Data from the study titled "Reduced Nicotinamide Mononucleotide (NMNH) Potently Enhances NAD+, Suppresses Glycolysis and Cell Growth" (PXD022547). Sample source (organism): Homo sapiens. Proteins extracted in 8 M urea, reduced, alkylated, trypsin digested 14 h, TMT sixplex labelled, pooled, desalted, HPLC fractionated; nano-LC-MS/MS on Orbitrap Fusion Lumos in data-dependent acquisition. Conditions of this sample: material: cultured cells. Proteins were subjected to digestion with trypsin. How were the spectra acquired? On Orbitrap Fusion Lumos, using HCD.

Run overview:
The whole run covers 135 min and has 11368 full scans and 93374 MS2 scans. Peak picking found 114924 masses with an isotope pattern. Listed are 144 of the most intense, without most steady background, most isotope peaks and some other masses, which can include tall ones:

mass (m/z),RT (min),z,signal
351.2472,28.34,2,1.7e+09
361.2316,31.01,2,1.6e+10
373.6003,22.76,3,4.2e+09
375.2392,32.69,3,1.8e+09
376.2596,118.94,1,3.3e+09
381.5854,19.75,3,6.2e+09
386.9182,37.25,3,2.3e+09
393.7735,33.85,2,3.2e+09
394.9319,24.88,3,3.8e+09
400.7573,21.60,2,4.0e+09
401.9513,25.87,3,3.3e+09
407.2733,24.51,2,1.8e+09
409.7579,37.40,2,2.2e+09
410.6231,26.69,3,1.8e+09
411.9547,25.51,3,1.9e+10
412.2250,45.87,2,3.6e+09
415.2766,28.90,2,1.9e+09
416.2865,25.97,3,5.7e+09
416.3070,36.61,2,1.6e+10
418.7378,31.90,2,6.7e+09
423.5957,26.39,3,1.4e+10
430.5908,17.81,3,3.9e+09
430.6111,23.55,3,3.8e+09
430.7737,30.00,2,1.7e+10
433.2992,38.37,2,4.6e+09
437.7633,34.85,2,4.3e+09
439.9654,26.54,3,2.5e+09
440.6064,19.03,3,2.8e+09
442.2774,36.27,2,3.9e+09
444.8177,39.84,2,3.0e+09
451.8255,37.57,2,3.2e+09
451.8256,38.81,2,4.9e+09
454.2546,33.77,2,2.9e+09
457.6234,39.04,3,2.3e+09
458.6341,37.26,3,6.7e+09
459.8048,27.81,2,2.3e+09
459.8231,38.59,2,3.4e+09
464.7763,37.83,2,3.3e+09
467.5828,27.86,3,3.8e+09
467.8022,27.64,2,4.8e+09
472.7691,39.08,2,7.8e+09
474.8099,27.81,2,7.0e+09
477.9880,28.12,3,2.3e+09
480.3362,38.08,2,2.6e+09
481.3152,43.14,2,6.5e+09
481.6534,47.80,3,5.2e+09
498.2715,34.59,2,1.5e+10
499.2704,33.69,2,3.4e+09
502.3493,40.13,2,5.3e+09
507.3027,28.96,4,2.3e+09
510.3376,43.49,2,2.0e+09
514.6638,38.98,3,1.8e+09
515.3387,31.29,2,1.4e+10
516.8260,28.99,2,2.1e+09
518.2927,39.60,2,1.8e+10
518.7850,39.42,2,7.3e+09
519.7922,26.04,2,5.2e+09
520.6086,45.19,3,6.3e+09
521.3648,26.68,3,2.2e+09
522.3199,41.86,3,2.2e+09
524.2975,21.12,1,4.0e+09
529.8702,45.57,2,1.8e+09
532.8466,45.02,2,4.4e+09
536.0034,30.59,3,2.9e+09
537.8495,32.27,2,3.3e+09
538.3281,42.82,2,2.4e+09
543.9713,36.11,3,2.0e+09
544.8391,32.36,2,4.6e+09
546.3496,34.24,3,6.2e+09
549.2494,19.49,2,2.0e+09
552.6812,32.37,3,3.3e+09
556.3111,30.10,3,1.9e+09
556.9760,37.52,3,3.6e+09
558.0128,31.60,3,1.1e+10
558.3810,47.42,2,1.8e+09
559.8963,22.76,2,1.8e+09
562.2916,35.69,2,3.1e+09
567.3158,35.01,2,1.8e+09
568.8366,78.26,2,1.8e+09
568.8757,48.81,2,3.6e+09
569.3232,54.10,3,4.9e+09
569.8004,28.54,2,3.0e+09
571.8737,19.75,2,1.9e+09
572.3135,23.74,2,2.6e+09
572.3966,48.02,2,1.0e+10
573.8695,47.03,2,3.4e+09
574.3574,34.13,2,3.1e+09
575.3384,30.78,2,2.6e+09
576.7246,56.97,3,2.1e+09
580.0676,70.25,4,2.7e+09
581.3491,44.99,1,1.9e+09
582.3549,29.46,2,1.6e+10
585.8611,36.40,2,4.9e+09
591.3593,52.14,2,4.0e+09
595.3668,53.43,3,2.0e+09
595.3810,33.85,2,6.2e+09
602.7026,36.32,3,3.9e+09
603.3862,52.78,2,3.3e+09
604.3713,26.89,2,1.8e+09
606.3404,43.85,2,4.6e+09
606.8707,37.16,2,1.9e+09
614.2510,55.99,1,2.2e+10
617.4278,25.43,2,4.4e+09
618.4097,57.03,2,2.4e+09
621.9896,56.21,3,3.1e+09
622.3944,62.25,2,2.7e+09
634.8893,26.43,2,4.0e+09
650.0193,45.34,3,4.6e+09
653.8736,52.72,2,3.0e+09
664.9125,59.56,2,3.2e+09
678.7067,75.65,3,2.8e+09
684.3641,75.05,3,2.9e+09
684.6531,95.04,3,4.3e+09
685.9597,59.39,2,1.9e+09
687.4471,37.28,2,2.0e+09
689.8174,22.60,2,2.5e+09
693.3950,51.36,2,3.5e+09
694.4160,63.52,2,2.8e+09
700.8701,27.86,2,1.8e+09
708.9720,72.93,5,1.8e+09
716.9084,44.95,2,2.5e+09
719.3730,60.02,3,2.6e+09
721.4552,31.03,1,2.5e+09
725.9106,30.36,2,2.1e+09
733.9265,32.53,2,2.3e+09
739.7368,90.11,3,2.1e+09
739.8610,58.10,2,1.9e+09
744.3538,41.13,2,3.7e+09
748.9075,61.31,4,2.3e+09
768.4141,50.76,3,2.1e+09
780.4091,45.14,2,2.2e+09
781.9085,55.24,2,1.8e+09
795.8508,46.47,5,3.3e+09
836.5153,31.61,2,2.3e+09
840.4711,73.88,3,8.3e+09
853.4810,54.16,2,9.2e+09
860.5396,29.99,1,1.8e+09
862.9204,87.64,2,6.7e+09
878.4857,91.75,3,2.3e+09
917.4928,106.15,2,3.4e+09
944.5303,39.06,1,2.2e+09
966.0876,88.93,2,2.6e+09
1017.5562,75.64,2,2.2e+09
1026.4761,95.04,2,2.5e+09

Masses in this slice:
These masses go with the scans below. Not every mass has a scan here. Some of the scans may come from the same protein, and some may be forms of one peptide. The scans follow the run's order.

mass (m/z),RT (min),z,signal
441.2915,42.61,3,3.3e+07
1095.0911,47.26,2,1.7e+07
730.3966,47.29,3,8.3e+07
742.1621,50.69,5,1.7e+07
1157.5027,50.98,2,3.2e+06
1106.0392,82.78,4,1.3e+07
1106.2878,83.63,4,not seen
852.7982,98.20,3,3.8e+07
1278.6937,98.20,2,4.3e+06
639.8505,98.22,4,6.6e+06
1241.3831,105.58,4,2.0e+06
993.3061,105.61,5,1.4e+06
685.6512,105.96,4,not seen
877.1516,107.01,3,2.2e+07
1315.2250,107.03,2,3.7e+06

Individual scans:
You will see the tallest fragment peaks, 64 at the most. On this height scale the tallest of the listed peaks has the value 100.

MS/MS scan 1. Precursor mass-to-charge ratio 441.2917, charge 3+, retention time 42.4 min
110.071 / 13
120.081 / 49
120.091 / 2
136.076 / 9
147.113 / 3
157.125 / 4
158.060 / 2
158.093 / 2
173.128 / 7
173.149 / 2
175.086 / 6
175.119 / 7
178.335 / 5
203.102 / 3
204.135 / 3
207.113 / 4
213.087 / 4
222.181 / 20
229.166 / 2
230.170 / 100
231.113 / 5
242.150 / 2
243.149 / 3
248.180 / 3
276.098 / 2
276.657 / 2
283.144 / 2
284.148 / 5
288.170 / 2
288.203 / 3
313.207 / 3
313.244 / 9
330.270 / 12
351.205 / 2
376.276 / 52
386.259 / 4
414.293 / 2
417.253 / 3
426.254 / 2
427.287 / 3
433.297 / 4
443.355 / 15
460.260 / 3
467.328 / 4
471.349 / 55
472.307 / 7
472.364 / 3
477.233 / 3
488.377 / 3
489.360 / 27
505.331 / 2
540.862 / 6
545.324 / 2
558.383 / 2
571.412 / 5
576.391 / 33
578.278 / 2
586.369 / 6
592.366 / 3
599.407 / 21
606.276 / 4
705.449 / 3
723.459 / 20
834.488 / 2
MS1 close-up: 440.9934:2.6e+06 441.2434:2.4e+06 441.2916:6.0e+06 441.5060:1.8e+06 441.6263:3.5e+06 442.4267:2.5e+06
Identified fragments:
376.276	y1 +K(+229.16)
489.360	y2 +L
576.391	y3 +S
723.459	y4 +F
471.349	b2 +K(+229.16)L
599.407	b3 +Q
417.253	b5²⁺ +FS
558.383	y3-H2O
705.449	y4-H2O
834.488	y5-NH3
330.270	a1
443.355	a2
571.412	a3
242.150	internal LQ
120.081	immonium F
230.170	tag ion
Proposed peptides:
* K(+229.16)LQFSLK(+229.16) | more likely than not

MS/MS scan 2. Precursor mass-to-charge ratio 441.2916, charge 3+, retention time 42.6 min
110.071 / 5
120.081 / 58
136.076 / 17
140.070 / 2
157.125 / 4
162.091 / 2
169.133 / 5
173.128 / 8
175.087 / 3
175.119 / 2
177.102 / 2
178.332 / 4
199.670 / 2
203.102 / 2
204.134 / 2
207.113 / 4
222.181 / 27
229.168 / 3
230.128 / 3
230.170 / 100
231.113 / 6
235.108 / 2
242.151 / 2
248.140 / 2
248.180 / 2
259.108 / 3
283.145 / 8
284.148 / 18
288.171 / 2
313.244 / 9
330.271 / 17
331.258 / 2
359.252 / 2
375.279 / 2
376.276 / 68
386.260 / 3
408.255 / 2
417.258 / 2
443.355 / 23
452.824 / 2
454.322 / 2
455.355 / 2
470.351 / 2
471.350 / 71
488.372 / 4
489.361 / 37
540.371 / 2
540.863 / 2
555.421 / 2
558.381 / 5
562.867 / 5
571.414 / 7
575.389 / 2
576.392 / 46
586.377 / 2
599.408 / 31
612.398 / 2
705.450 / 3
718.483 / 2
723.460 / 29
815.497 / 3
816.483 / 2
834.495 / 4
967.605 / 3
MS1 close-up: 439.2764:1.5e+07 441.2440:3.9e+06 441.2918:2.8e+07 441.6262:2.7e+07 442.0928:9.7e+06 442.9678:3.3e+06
Identified fragments:
376.276	y1 +K(+229.16)
489.361	y2 +L
576.392	y3 +S
723.460	y4 +F
471.350	b2 +K(+229.16)L
599.408	b3 +Q
417.258	b5²⁺ +FS
359.252	y1-NH3
558.381	y3-H2O
705.450	y4-H2O
834.495	y5-NH3
454.322	b2-NH3
815.497	b5-H2O
816.483	b5-NH3
408.255	b5-H2O²⁺
330.271	a1
443.355	a2
571.414	a3
207.113	internal FS-CO
235.108	internal FS
242.151	internal LQ
120.081	immonium F
230.170	tag ion
Proposed peptides:
* K(+229.16)LQFSLK(+229.16) | about even
* (+229.16)-KLQFSLK(+229.16) | less likely
Too few site-determining ions to place the modification firmly.

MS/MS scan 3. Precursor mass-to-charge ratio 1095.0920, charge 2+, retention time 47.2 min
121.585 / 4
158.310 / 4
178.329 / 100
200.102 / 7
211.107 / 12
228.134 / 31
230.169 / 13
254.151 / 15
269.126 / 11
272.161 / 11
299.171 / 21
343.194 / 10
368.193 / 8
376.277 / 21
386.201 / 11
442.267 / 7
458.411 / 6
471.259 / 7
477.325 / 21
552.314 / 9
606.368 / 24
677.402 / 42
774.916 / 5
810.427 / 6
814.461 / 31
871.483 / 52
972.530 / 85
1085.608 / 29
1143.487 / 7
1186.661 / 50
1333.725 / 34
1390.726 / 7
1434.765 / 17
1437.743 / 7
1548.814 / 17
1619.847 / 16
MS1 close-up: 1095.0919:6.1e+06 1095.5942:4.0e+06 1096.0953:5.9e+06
Identified fragments:
376.277	y1 +K(+229.16)
477.325	y2 +T
606.368	y3 +E
677.402	y4 +A
814.461	y5 +H
871.483	y6 +G
972.530	y7 +T
1085.608	y8 +I
1186.661	y9 +T
1333.725	y10 +F
1434.765	y11 +T
1548.814	y12 +N
774.916	y12²⁺
1619.847	y13 +A
810.427	y13²⁺
228.134	b2 +VQ
299.171	b3 +A
386.201	b4 +S
211.107	b2-NH3
368.193	b4-H2O
552.314	b6-H2O
200.102	internal QA
254.151	internal ASL-H2O
272.161	internal ASL
343.194	internal ASLA
230.169	tag ion
Proposed peptides:
* VQASLAANTFTITGHAETK(+229.16) | almost certain

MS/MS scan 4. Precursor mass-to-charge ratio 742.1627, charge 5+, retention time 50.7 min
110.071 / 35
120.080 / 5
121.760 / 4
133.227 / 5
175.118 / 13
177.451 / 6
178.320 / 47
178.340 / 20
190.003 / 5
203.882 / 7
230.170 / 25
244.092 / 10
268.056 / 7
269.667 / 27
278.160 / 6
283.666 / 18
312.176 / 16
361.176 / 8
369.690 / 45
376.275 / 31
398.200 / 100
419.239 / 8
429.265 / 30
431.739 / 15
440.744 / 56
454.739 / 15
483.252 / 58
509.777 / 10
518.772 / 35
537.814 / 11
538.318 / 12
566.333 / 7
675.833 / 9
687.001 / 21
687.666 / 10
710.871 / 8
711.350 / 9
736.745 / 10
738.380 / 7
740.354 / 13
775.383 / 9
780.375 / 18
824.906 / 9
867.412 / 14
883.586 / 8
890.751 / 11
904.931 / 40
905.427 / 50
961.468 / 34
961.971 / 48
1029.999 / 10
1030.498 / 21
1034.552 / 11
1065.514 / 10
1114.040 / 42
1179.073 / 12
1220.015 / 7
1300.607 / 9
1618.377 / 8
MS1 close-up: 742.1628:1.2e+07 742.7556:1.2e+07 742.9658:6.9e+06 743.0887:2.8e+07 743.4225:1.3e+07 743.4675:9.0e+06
Identified fragments:
175.118	y1 +R
537.814	y10²⁺
710.871	y13²⁺ +C(+57.02)GE
775.383	y14²⁺ +E
824.906	y15²⁺ +V
904.931	y16²⁺ +C(+57.02)
961.468	y17²⁺ +I
1029.999	y18²⁺ +H
687.001	y18³⁺
1065.514	y19²⁺ +A
1114.040	y20²⁺ +P
890.751	y25³⁺
429.265	b2 +(+229.16)-AQ
566.333	b3 +H
283.666	b3²⁺
312.176	b4²⁺ +G
738.380	b5 +D
369.690	b5²⁺
398.200	b6²⁺ +G
454.739	b7²⁺ +L
483.252	b8²⁺ +G
518.772	b9²⁺ +A
675.833	b13²⁺
740.354	b14²⁺ +E
361.176	b5-NH3²⁺
780.375	b15-NH3²⁺
244.092	internal GGE
419.239	internal PAHI
110.071	immonium H
120.080	immonium F
230.170	tag ion
538.318	y10²⁺ 13C
905.427	y16²⁺ 13C
961.971	y17²⁺ 13C
1030.498	y18²⁺ 13C
Proposed peptides:
* (+229.16)-AQHGDGLGAAGGEEPAHIC(+57.02)VEC(+57.02)GEGFVQGAALRR isolated at M+1 | almost certain

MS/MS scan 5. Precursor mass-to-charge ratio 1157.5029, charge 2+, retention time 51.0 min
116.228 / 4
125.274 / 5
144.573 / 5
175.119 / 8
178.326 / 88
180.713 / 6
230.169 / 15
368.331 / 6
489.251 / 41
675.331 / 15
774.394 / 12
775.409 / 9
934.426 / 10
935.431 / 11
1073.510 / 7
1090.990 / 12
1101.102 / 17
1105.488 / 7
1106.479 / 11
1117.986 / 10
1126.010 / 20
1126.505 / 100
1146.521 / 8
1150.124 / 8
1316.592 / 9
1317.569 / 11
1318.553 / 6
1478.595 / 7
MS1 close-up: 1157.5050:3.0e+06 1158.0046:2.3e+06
Identified fragments:
175.119	y1 +R
489.251	b3 +(+229.16)-SGD
675.331	b4 +W
774.394	b5 +V
934.426	b6 +C(+57.02)
1105.488	y10-CH4SO
230.169	tag ion
935.431	b6 13C
Proposed peptides:
* (+229.16)-SGDWVC(+57.02)PNPSC(+57.02)GNM(+15.99)NFAR | highly likely

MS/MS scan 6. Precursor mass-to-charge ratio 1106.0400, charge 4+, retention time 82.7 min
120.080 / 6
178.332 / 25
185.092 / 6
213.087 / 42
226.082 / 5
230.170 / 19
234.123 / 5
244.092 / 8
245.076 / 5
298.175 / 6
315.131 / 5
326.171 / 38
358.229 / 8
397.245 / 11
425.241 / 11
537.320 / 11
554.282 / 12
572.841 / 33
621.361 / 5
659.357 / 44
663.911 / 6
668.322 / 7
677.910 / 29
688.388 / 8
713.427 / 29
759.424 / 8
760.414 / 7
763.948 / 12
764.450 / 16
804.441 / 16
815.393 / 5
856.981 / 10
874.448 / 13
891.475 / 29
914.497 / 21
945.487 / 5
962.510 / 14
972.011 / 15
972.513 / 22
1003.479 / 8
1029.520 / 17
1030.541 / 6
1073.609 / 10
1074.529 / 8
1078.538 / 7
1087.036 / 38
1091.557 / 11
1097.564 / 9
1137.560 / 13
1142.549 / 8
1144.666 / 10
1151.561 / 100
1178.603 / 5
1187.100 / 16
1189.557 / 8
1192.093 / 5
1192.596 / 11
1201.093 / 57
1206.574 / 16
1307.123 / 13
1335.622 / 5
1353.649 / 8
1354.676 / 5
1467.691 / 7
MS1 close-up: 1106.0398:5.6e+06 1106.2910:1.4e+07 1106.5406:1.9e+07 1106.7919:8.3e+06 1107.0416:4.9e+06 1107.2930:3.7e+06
Identified fragments:
804.441	y5
891.475	y6 +S
962.510	y7 +A
1091.557	y8 +E
1206.574	y9 +D
1353.649	y10 +F
1467.691	y11 +N
358.229	b1 +(+229.16)-Q
659.357	b4 +SVD
537.320	b6²⁺ +GK(+229.16)
1144.666	b7 +A
572.841	b7²⁺
621.361	b8²⁺ +P
677.910	b9²⁺ +L
713.427	b10²⁺ +A
763.948	b11²⁺ +T
856.981	b13²⁺ +GE
914.497	b14²⁺ +D
972.011	b15²⁺ +D
1029.520	b16²⁺ +D
1087.036	b17²⁺ +D
1151.561	b18²⁺ +E
1201.093	b19²⁺ +V
1307.123	b21²⁺ +PD
315.131	y3-H2O
874.448	y6-NH3
945.487	y7-NH3
1074.529	y8-NH3
1189.557	y9-NH3
668.322	y10-H2O²⁺
1142.549	b18-H2O²⁺
1192.093	b19-H2O²⁺
1354.676	b22-H2O²⁺
185.092	internal PD-CO
213.087	internal PD
226.082	internal EN-H2O
244.092	internal EN
245.076	internal ED
326.171	internal EVP
425.241	internal VPDL
554.282	internal PDLVE
688.388	internal SK(+229.16)NE
120.080	immonium F
230.170	tag ion
764.450	b11²⁺ 13C
972.513	b15²⁺ 13C
1192.596	b19-H2O²⁺ 13C
Proposed peptides:
* (+229.16)-QSVDGK(+229.16)APLATGEDDDDEVPDLVENFDEASK(+229.16)NEAN | almost certain

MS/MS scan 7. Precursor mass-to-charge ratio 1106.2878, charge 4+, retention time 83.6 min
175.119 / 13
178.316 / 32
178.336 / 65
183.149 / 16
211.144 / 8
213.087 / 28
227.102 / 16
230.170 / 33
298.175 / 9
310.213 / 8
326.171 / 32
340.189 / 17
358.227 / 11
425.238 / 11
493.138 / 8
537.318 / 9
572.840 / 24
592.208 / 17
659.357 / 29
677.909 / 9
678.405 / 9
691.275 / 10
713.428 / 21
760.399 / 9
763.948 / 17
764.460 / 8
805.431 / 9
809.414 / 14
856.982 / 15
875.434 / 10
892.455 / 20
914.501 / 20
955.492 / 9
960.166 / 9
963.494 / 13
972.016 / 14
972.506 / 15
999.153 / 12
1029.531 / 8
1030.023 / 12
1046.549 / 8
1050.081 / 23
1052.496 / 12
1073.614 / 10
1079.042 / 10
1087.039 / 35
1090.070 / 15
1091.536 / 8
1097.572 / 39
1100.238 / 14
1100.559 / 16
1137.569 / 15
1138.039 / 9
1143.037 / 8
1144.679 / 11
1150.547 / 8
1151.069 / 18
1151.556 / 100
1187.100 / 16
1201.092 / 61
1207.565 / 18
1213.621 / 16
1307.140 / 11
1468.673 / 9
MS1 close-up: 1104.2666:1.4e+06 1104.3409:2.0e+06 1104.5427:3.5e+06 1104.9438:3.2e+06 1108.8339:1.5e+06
Compared with scan 6, the neutral mass is about 0.99 Da heavier. The peaks in common include scan 6's b13²⁺, b14²⁺, b15²⁺, b16²⁺, b17²⁺, b18²⁺, b19²⁺ and b21²⁺. Moved by the same mass: that scan's y5 to 805.431, y6 to 892.455, y7 to 963.494, y9 to 1207.565, y11 to 1468.673.
Identified fragments:
805.431	y5
892.455	y6 +S
963.494	y7 +A
1207.565	y9 +DE
1468.673	y11 +NF
358.227	b1 +(+229.16)-Q
659.357	b4 +SVD
537.318	b6²⁺ +GK(+229.16)
1144.679	b7 +A
572.840	b7²⁺
677.909	b9²⁺ +PL
713.428	b10²⁺ +A
763.948	b11²⁺ +T
856.982	b13²⁺ +GE
914.501	b14²⁺ +D
972.016	b15²⁺ +D
1029.531	b16²⁺ +D
1087.039	b17²⁺ +D
1151.556	b18²⁺ +E
1201.092	b19²⁺ +V
1307.140	b21²⁺ +PD
875.434	y6-NH3
1052.496	y17-NH3²⁺
1143.037	b18-NH3²⁺
183.149	internal PL-CO
211.144	internal PL
213.087	internal PD
326.171	internal EVP
425.238	internal VPDL
230.170	tag ion
678.405	b9²⁺ 13C
Proposed peptides:
* (+229.16)-QSVDGK(+229.16)APLATGEDDDDEVPDLVENFDEASK(+229.16)N(+0.98)EAN | more likely than not
* (+229.16)-QSVDGK(+229.16)APLATGEDDDDEVPDLVENFDEASK(+229.16)NEAN(+0.98) | less likely
Too few site-determining ions to place the modification firmly.

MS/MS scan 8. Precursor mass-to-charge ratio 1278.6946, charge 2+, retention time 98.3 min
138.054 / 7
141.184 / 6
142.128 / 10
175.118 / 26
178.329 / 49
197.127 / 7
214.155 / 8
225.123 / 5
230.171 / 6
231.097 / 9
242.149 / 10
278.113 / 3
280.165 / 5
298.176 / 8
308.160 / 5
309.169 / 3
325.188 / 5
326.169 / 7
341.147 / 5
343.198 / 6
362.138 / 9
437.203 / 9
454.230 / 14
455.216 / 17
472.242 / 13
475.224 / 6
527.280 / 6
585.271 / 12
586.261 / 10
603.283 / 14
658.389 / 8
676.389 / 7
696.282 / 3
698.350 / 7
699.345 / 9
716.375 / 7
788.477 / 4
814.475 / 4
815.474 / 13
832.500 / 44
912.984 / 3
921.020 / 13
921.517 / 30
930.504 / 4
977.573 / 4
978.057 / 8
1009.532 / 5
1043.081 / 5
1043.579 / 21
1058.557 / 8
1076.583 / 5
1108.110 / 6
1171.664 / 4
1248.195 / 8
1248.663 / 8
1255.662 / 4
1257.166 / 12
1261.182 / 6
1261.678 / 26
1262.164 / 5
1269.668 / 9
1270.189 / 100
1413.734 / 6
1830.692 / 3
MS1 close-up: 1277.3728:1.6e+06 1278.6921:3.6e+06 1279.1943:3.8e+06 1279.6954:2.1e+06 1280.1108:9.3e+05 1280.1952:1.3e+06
Identified fragments:
175.118	y1 +R
832.500	y7
921.020	y17²⁺
977.573	y18²⁺ +L
1043.081	y19²⁺ +M
242.149	b2 +QL
343.198	b3 +T
472.242	b4 +E
603.283	b5 +M
716.375	b6 +L
815.474	y7-NH3
930.504	y8-NH3
1058.557	y10-NH3
1171.664	y11-NH3
1413.734	y13-NH3
225.123	b2-NH3
325.188	b3-H2O
326.169	b3-NH3
454.230	b4-H2O
455.216	b4-NH3
585.271	b5-H2O
586.261	b5-NH3
698.350	b6-H2O
699.345	b6-NH3
214.155	a2
1270.189	precursor-NH3²⁺
231.097	internal TE
280.165	internal LPS-H2O
298.176	internal LPS
362.138	internal TEM
475.224	internal LTEM
Proposed peptides:
* QLTEMLPSILNQLGADSLTSLRR | highly likely

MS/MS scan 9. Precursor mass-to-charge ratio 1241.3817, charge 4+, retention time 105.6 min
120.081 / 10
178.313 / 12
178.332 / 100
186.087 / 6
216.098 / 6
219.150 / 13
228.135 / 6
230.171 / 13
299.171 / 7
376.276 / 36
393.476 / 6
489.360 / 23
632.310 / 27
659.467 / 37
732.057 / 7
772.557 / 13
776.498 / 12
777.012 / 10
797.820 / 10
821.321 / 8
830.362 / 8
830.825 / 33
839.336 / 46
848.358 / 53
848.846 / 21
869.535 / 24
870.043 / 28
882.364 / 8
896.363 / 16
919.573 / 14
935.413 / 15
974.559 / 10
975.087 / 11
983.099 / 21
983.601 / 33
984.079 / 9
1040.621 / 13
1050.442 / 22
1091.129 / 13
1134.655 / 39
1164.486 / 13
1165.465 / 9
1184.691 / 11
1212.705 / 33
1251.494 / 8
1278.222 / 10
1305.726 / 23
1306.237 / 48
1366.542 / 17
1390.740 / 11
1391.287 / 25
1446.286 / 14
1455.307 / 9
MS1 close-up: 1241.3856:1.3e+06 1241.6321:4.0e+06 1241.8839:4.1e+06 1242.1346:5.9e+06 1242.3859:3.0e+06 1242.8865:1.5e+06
Identified fragments:
376.276	y1 +K(+229.16)
489.360	y2 +I
659.467	y4 +GI
772.557	y5 +I
776.498	y9²⁺
869.535	y11²⁺ +GE
983.099	y13²⁺ +QV
1040.621	y14²⁺ +D
1091.129	y15²⁺ +T
1134.655	y16²⁺ +S
1212.705	y18²⁺ +GV
1305.726	y20²⁺ +GE
632.310	b4
935.413	b7 +SES
1050.442	b8 +D
1164.486	b9 +N
1366.542	b11 +SD
1446.286	y23-NH3²⁺
830.362	b6-H2O
186.087	internal QG
216.098	internal NT
228.135	internal VQ
299.171	internal QGL
120.081	immonium F
230.171	tag ion
870.043	y11²⁺ 13C
983.601	y13²⁺ 13C
1306.237	y20²⁺ 13C
Proposed peptides:
* (+229.16)-TDADSESDNSDNNTIFVQGLGEGVSTDQVGEFFK(+229.16)QIGIIK(+229.16) | highly likely

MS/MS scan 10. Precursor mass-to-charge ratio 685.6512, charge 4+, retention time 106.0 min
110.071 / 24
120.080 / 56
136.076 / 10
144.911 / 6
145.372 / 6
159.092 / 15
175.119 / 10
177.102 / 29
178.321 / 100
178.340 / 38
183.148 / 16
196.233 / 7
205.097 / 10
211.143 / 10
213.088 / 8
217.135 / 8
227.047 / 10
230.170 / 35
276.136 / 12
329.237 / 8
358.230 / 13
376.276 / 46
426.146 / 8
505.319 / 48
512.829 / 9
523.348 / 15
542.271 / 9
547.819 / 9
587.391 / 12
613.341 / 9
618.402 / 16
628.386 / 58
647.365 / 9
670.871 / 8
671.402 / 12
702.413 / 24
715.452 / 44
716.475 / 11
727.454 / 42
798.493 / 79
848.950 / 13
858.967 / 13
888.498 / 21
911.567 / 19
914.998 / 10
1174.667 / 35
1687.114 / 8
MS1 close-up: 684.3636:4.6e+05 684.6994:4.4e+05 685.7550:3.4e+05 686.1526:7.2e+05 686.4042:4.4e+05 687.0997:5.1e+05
Identified fragments:
376.276	y1 +K(+229.16)
505.319	y2 +E
618.402	y3 +I
715.452	y4 +P
358.230	y4²⁺
1174.667	y8
914.998	y14²⁺
329.237	b1 +(+229.16)-V
628.386	b4 +LAD
727.454	b5 +V
798.493	b6 +A
911.567	b7 +I
647.365	y9-H2O²⁺
183.148	internal PI-CO
211.143	internal PI
110.071	immonium H
120.080	immonium F
230.170	tag ion
Proposed peptides:
* (+229.16)-VLADVAIIFSGLHPTNFPIEK(+229.16) | almost certain

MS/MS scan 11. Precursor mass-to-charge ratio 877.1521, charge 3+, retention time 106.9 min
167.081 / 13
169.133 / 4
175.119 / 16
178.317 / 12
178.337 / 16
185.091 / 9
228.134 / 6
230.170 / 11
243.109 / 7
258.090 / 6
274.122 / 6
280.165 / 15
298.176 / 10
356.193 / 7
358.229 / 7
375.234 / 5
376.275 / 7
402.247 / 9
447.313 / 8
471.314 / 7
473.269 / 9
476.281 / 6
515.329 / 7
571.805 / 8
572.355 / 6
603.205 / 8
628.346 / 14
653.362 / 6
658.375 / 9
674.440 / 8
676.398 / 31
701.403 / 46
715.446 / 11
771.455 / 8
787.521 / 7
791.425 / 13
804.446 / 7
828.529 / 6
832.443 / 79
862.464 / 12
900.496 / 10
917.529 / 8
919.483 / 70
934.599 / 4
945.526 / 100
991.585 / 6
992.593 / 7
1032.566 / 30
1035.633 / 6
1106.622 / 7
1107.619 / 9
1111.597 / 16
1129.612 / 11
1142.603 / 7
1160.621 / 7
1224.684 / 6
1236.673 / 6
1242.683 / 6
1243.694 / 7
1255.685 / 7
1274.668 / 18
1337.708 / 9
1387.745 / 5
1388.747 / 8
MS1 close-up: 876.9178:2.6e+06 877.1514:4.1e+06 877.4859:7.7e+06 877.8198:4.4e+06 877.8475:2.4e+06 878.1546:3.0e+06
Identified fragments:
175.119	y1 +R
375.234	y3 +SL
476.281	y4 +T
676.398	y6 +SL
791.425	y7 +D
862.464	y8 +A
919.483	y9 +G
1032.566	y10 +L
1160.621	y11 +Q
1274.668	y12 +N
1387.745	y13 +L
358.229	b1 +(+229.16)-Q
471.314	b2 +L
572.355	b3 +T
701.403	b4 +E
832.443	b5 +M
945.526	b6 +L
1129.612	b8 +PS
571.805	y11-H2O²⁺
1111.597	b8-H2O
1224.684	b9-H2O
804.446	a5
917.529	a6
167.081	internal PS-H2O
185.091	internal PS
228.134	internal LN
243.109	internal NQ
280.165	internal LPS-H2O
298.176	internal LPS
356.193	internal LNQ
653.362	internal PSILNQ
230.170	tag ion
1388.747	y13 13C
Proposed peptides:
* (+229.16)-QLTEMLPSILNQLGADSLTSLR | almost certain

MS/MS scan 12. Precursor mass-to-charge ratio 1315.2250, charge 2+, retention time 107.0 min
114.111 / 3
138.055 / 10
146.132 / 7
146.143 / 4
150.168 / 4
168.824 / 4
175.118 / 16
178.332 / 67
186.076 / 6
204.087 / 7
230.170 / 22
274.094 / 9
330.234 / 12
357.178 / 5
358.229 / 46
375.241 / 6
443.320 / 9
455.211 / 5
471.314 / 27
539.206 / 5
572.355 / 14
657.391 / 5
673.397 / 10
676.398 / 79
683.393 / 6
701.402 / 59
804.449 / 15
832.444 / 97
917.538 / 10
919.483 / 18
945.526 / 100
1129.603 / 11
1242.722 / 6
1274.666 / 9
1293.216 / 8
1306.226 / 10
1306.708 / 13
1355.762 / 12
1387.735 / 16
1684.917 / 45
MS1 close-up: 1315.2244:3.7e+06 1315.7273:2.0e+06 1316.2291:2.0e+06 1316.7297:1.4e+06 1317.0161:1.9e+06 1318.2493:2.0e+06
The same neutral mass as scan 11, in a different charge state and at about the same time. Shared peaks include scan 11's b6, b8, y1, y3, y6, y9, y12 and y13.
Identified fragments:
175.118	y1 +R
375.241	y3 +SL
676.398	y6 +SLT
919.483	y9 +GAD
1274.666	y12 +NQL
1387.735	y13 +L
1684.917	y16 +PSI
358.229	b1 +(+229.16)-Q
471.314	b2 +L
572.355	b3 +T
701.402	b4 +E
832.444	b5 +M
945.526	b6 +L
1129.603	b8 +PS
1355.762	b10 +IL
683.393	b4-H2O
330.234	a1
443.320	a2
804.449	a5
1306.226	precursor-H2O²⁺
1306.708	precursor-NH3²⁺
357.178	internal LGAD
230.170	tag ion
Proposed peptides:
* (+229.16)-QLTEMLPSILNQLGADSLTSLR | almost certain

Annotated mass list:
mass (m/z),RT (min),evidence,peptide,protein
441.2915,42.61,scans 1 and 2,K(+229.16)LQFSLK(+229.16) (uncertain),"BTF3, if the peptide is right"
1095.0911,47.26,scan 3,VQASLAANTFTITGHAETK(+229.16),BTF3
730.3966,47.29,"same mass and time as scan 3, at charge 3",VQASLAANTFTITGHAETK(+229.16),BTF3
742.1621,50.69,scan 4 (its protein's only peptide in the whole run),(+229.16)-AQHGDGLGAAGGEEPAHIC(+57.02)VEC(+57.02)GEGFVQGAALRR isolated at M+1,ZNF787 (rests on one peptide)
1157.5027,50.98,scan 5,(+229.16)-SGDWVC(+57.02)PNPSC(+57.02)GNM(+15.99)NFAR,TAF15
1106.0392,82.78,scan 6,(+229.16)-QSVDGK(+229.16)APLATGEDDDDEVPDLVENFDEASK(+229.16)NEAN,BTF3
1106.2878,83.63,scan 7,(+229.16)-QSVDGK(+229.16)APLATGEDDDDEVPDLVENFDEASK(+229.16)N(+0.98)EAN (site uncertain),BTF3
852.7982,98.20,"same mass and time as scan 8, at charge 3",QLTEMLPSILNQLGADSLTSLRR,BTF3
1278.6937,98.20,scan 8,QLTEMLPSILNQLGADSLTSLRR,BTF3
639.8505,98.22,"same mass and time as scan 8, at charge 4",QLTEMLPSILNQLGADSLTSLRR,BTF3
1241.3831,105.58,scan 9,(+229.16)-TDADSESDNSDNNTIFVQGLGEGVSTDQVGEFFK(+229.16)QIGIIK(+229.16),TAF15
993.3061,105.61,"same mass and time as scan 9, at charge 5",(+229.16)-TDADSESDNSDNNTIFVQGLGEGVSTDQVGEFFK(+229.16)QIGIIK(+229.16),TAF15
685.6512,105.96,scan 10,(+229.16)-VLADVAIIFSGLHPTNFPIEK(+229.16),CTDP1
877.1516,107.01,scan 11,(+229.16)-QLTEMLPSILNQLGADSLTSLR,BTF3
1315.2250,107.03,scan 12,(+229.16)-QLTEMLPSILNQLGADSLTSLR,BTF3

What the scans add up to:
- Scans 2, 3, 6, 7, 8, 11 and 12: 5 peptides of Transcription factor BTF3 (BTF3, P20290). These scans cover residues 87-93, 123-164 and 172-206 of its 206 residues. Scan 1 may belong here too.
- Scans 5 and 9: 2 peptides of TATA-binding protein-associated factor 2N (TAF15, Q92804). These scans cover residues 222-261 and 355-372 of its 592 residues.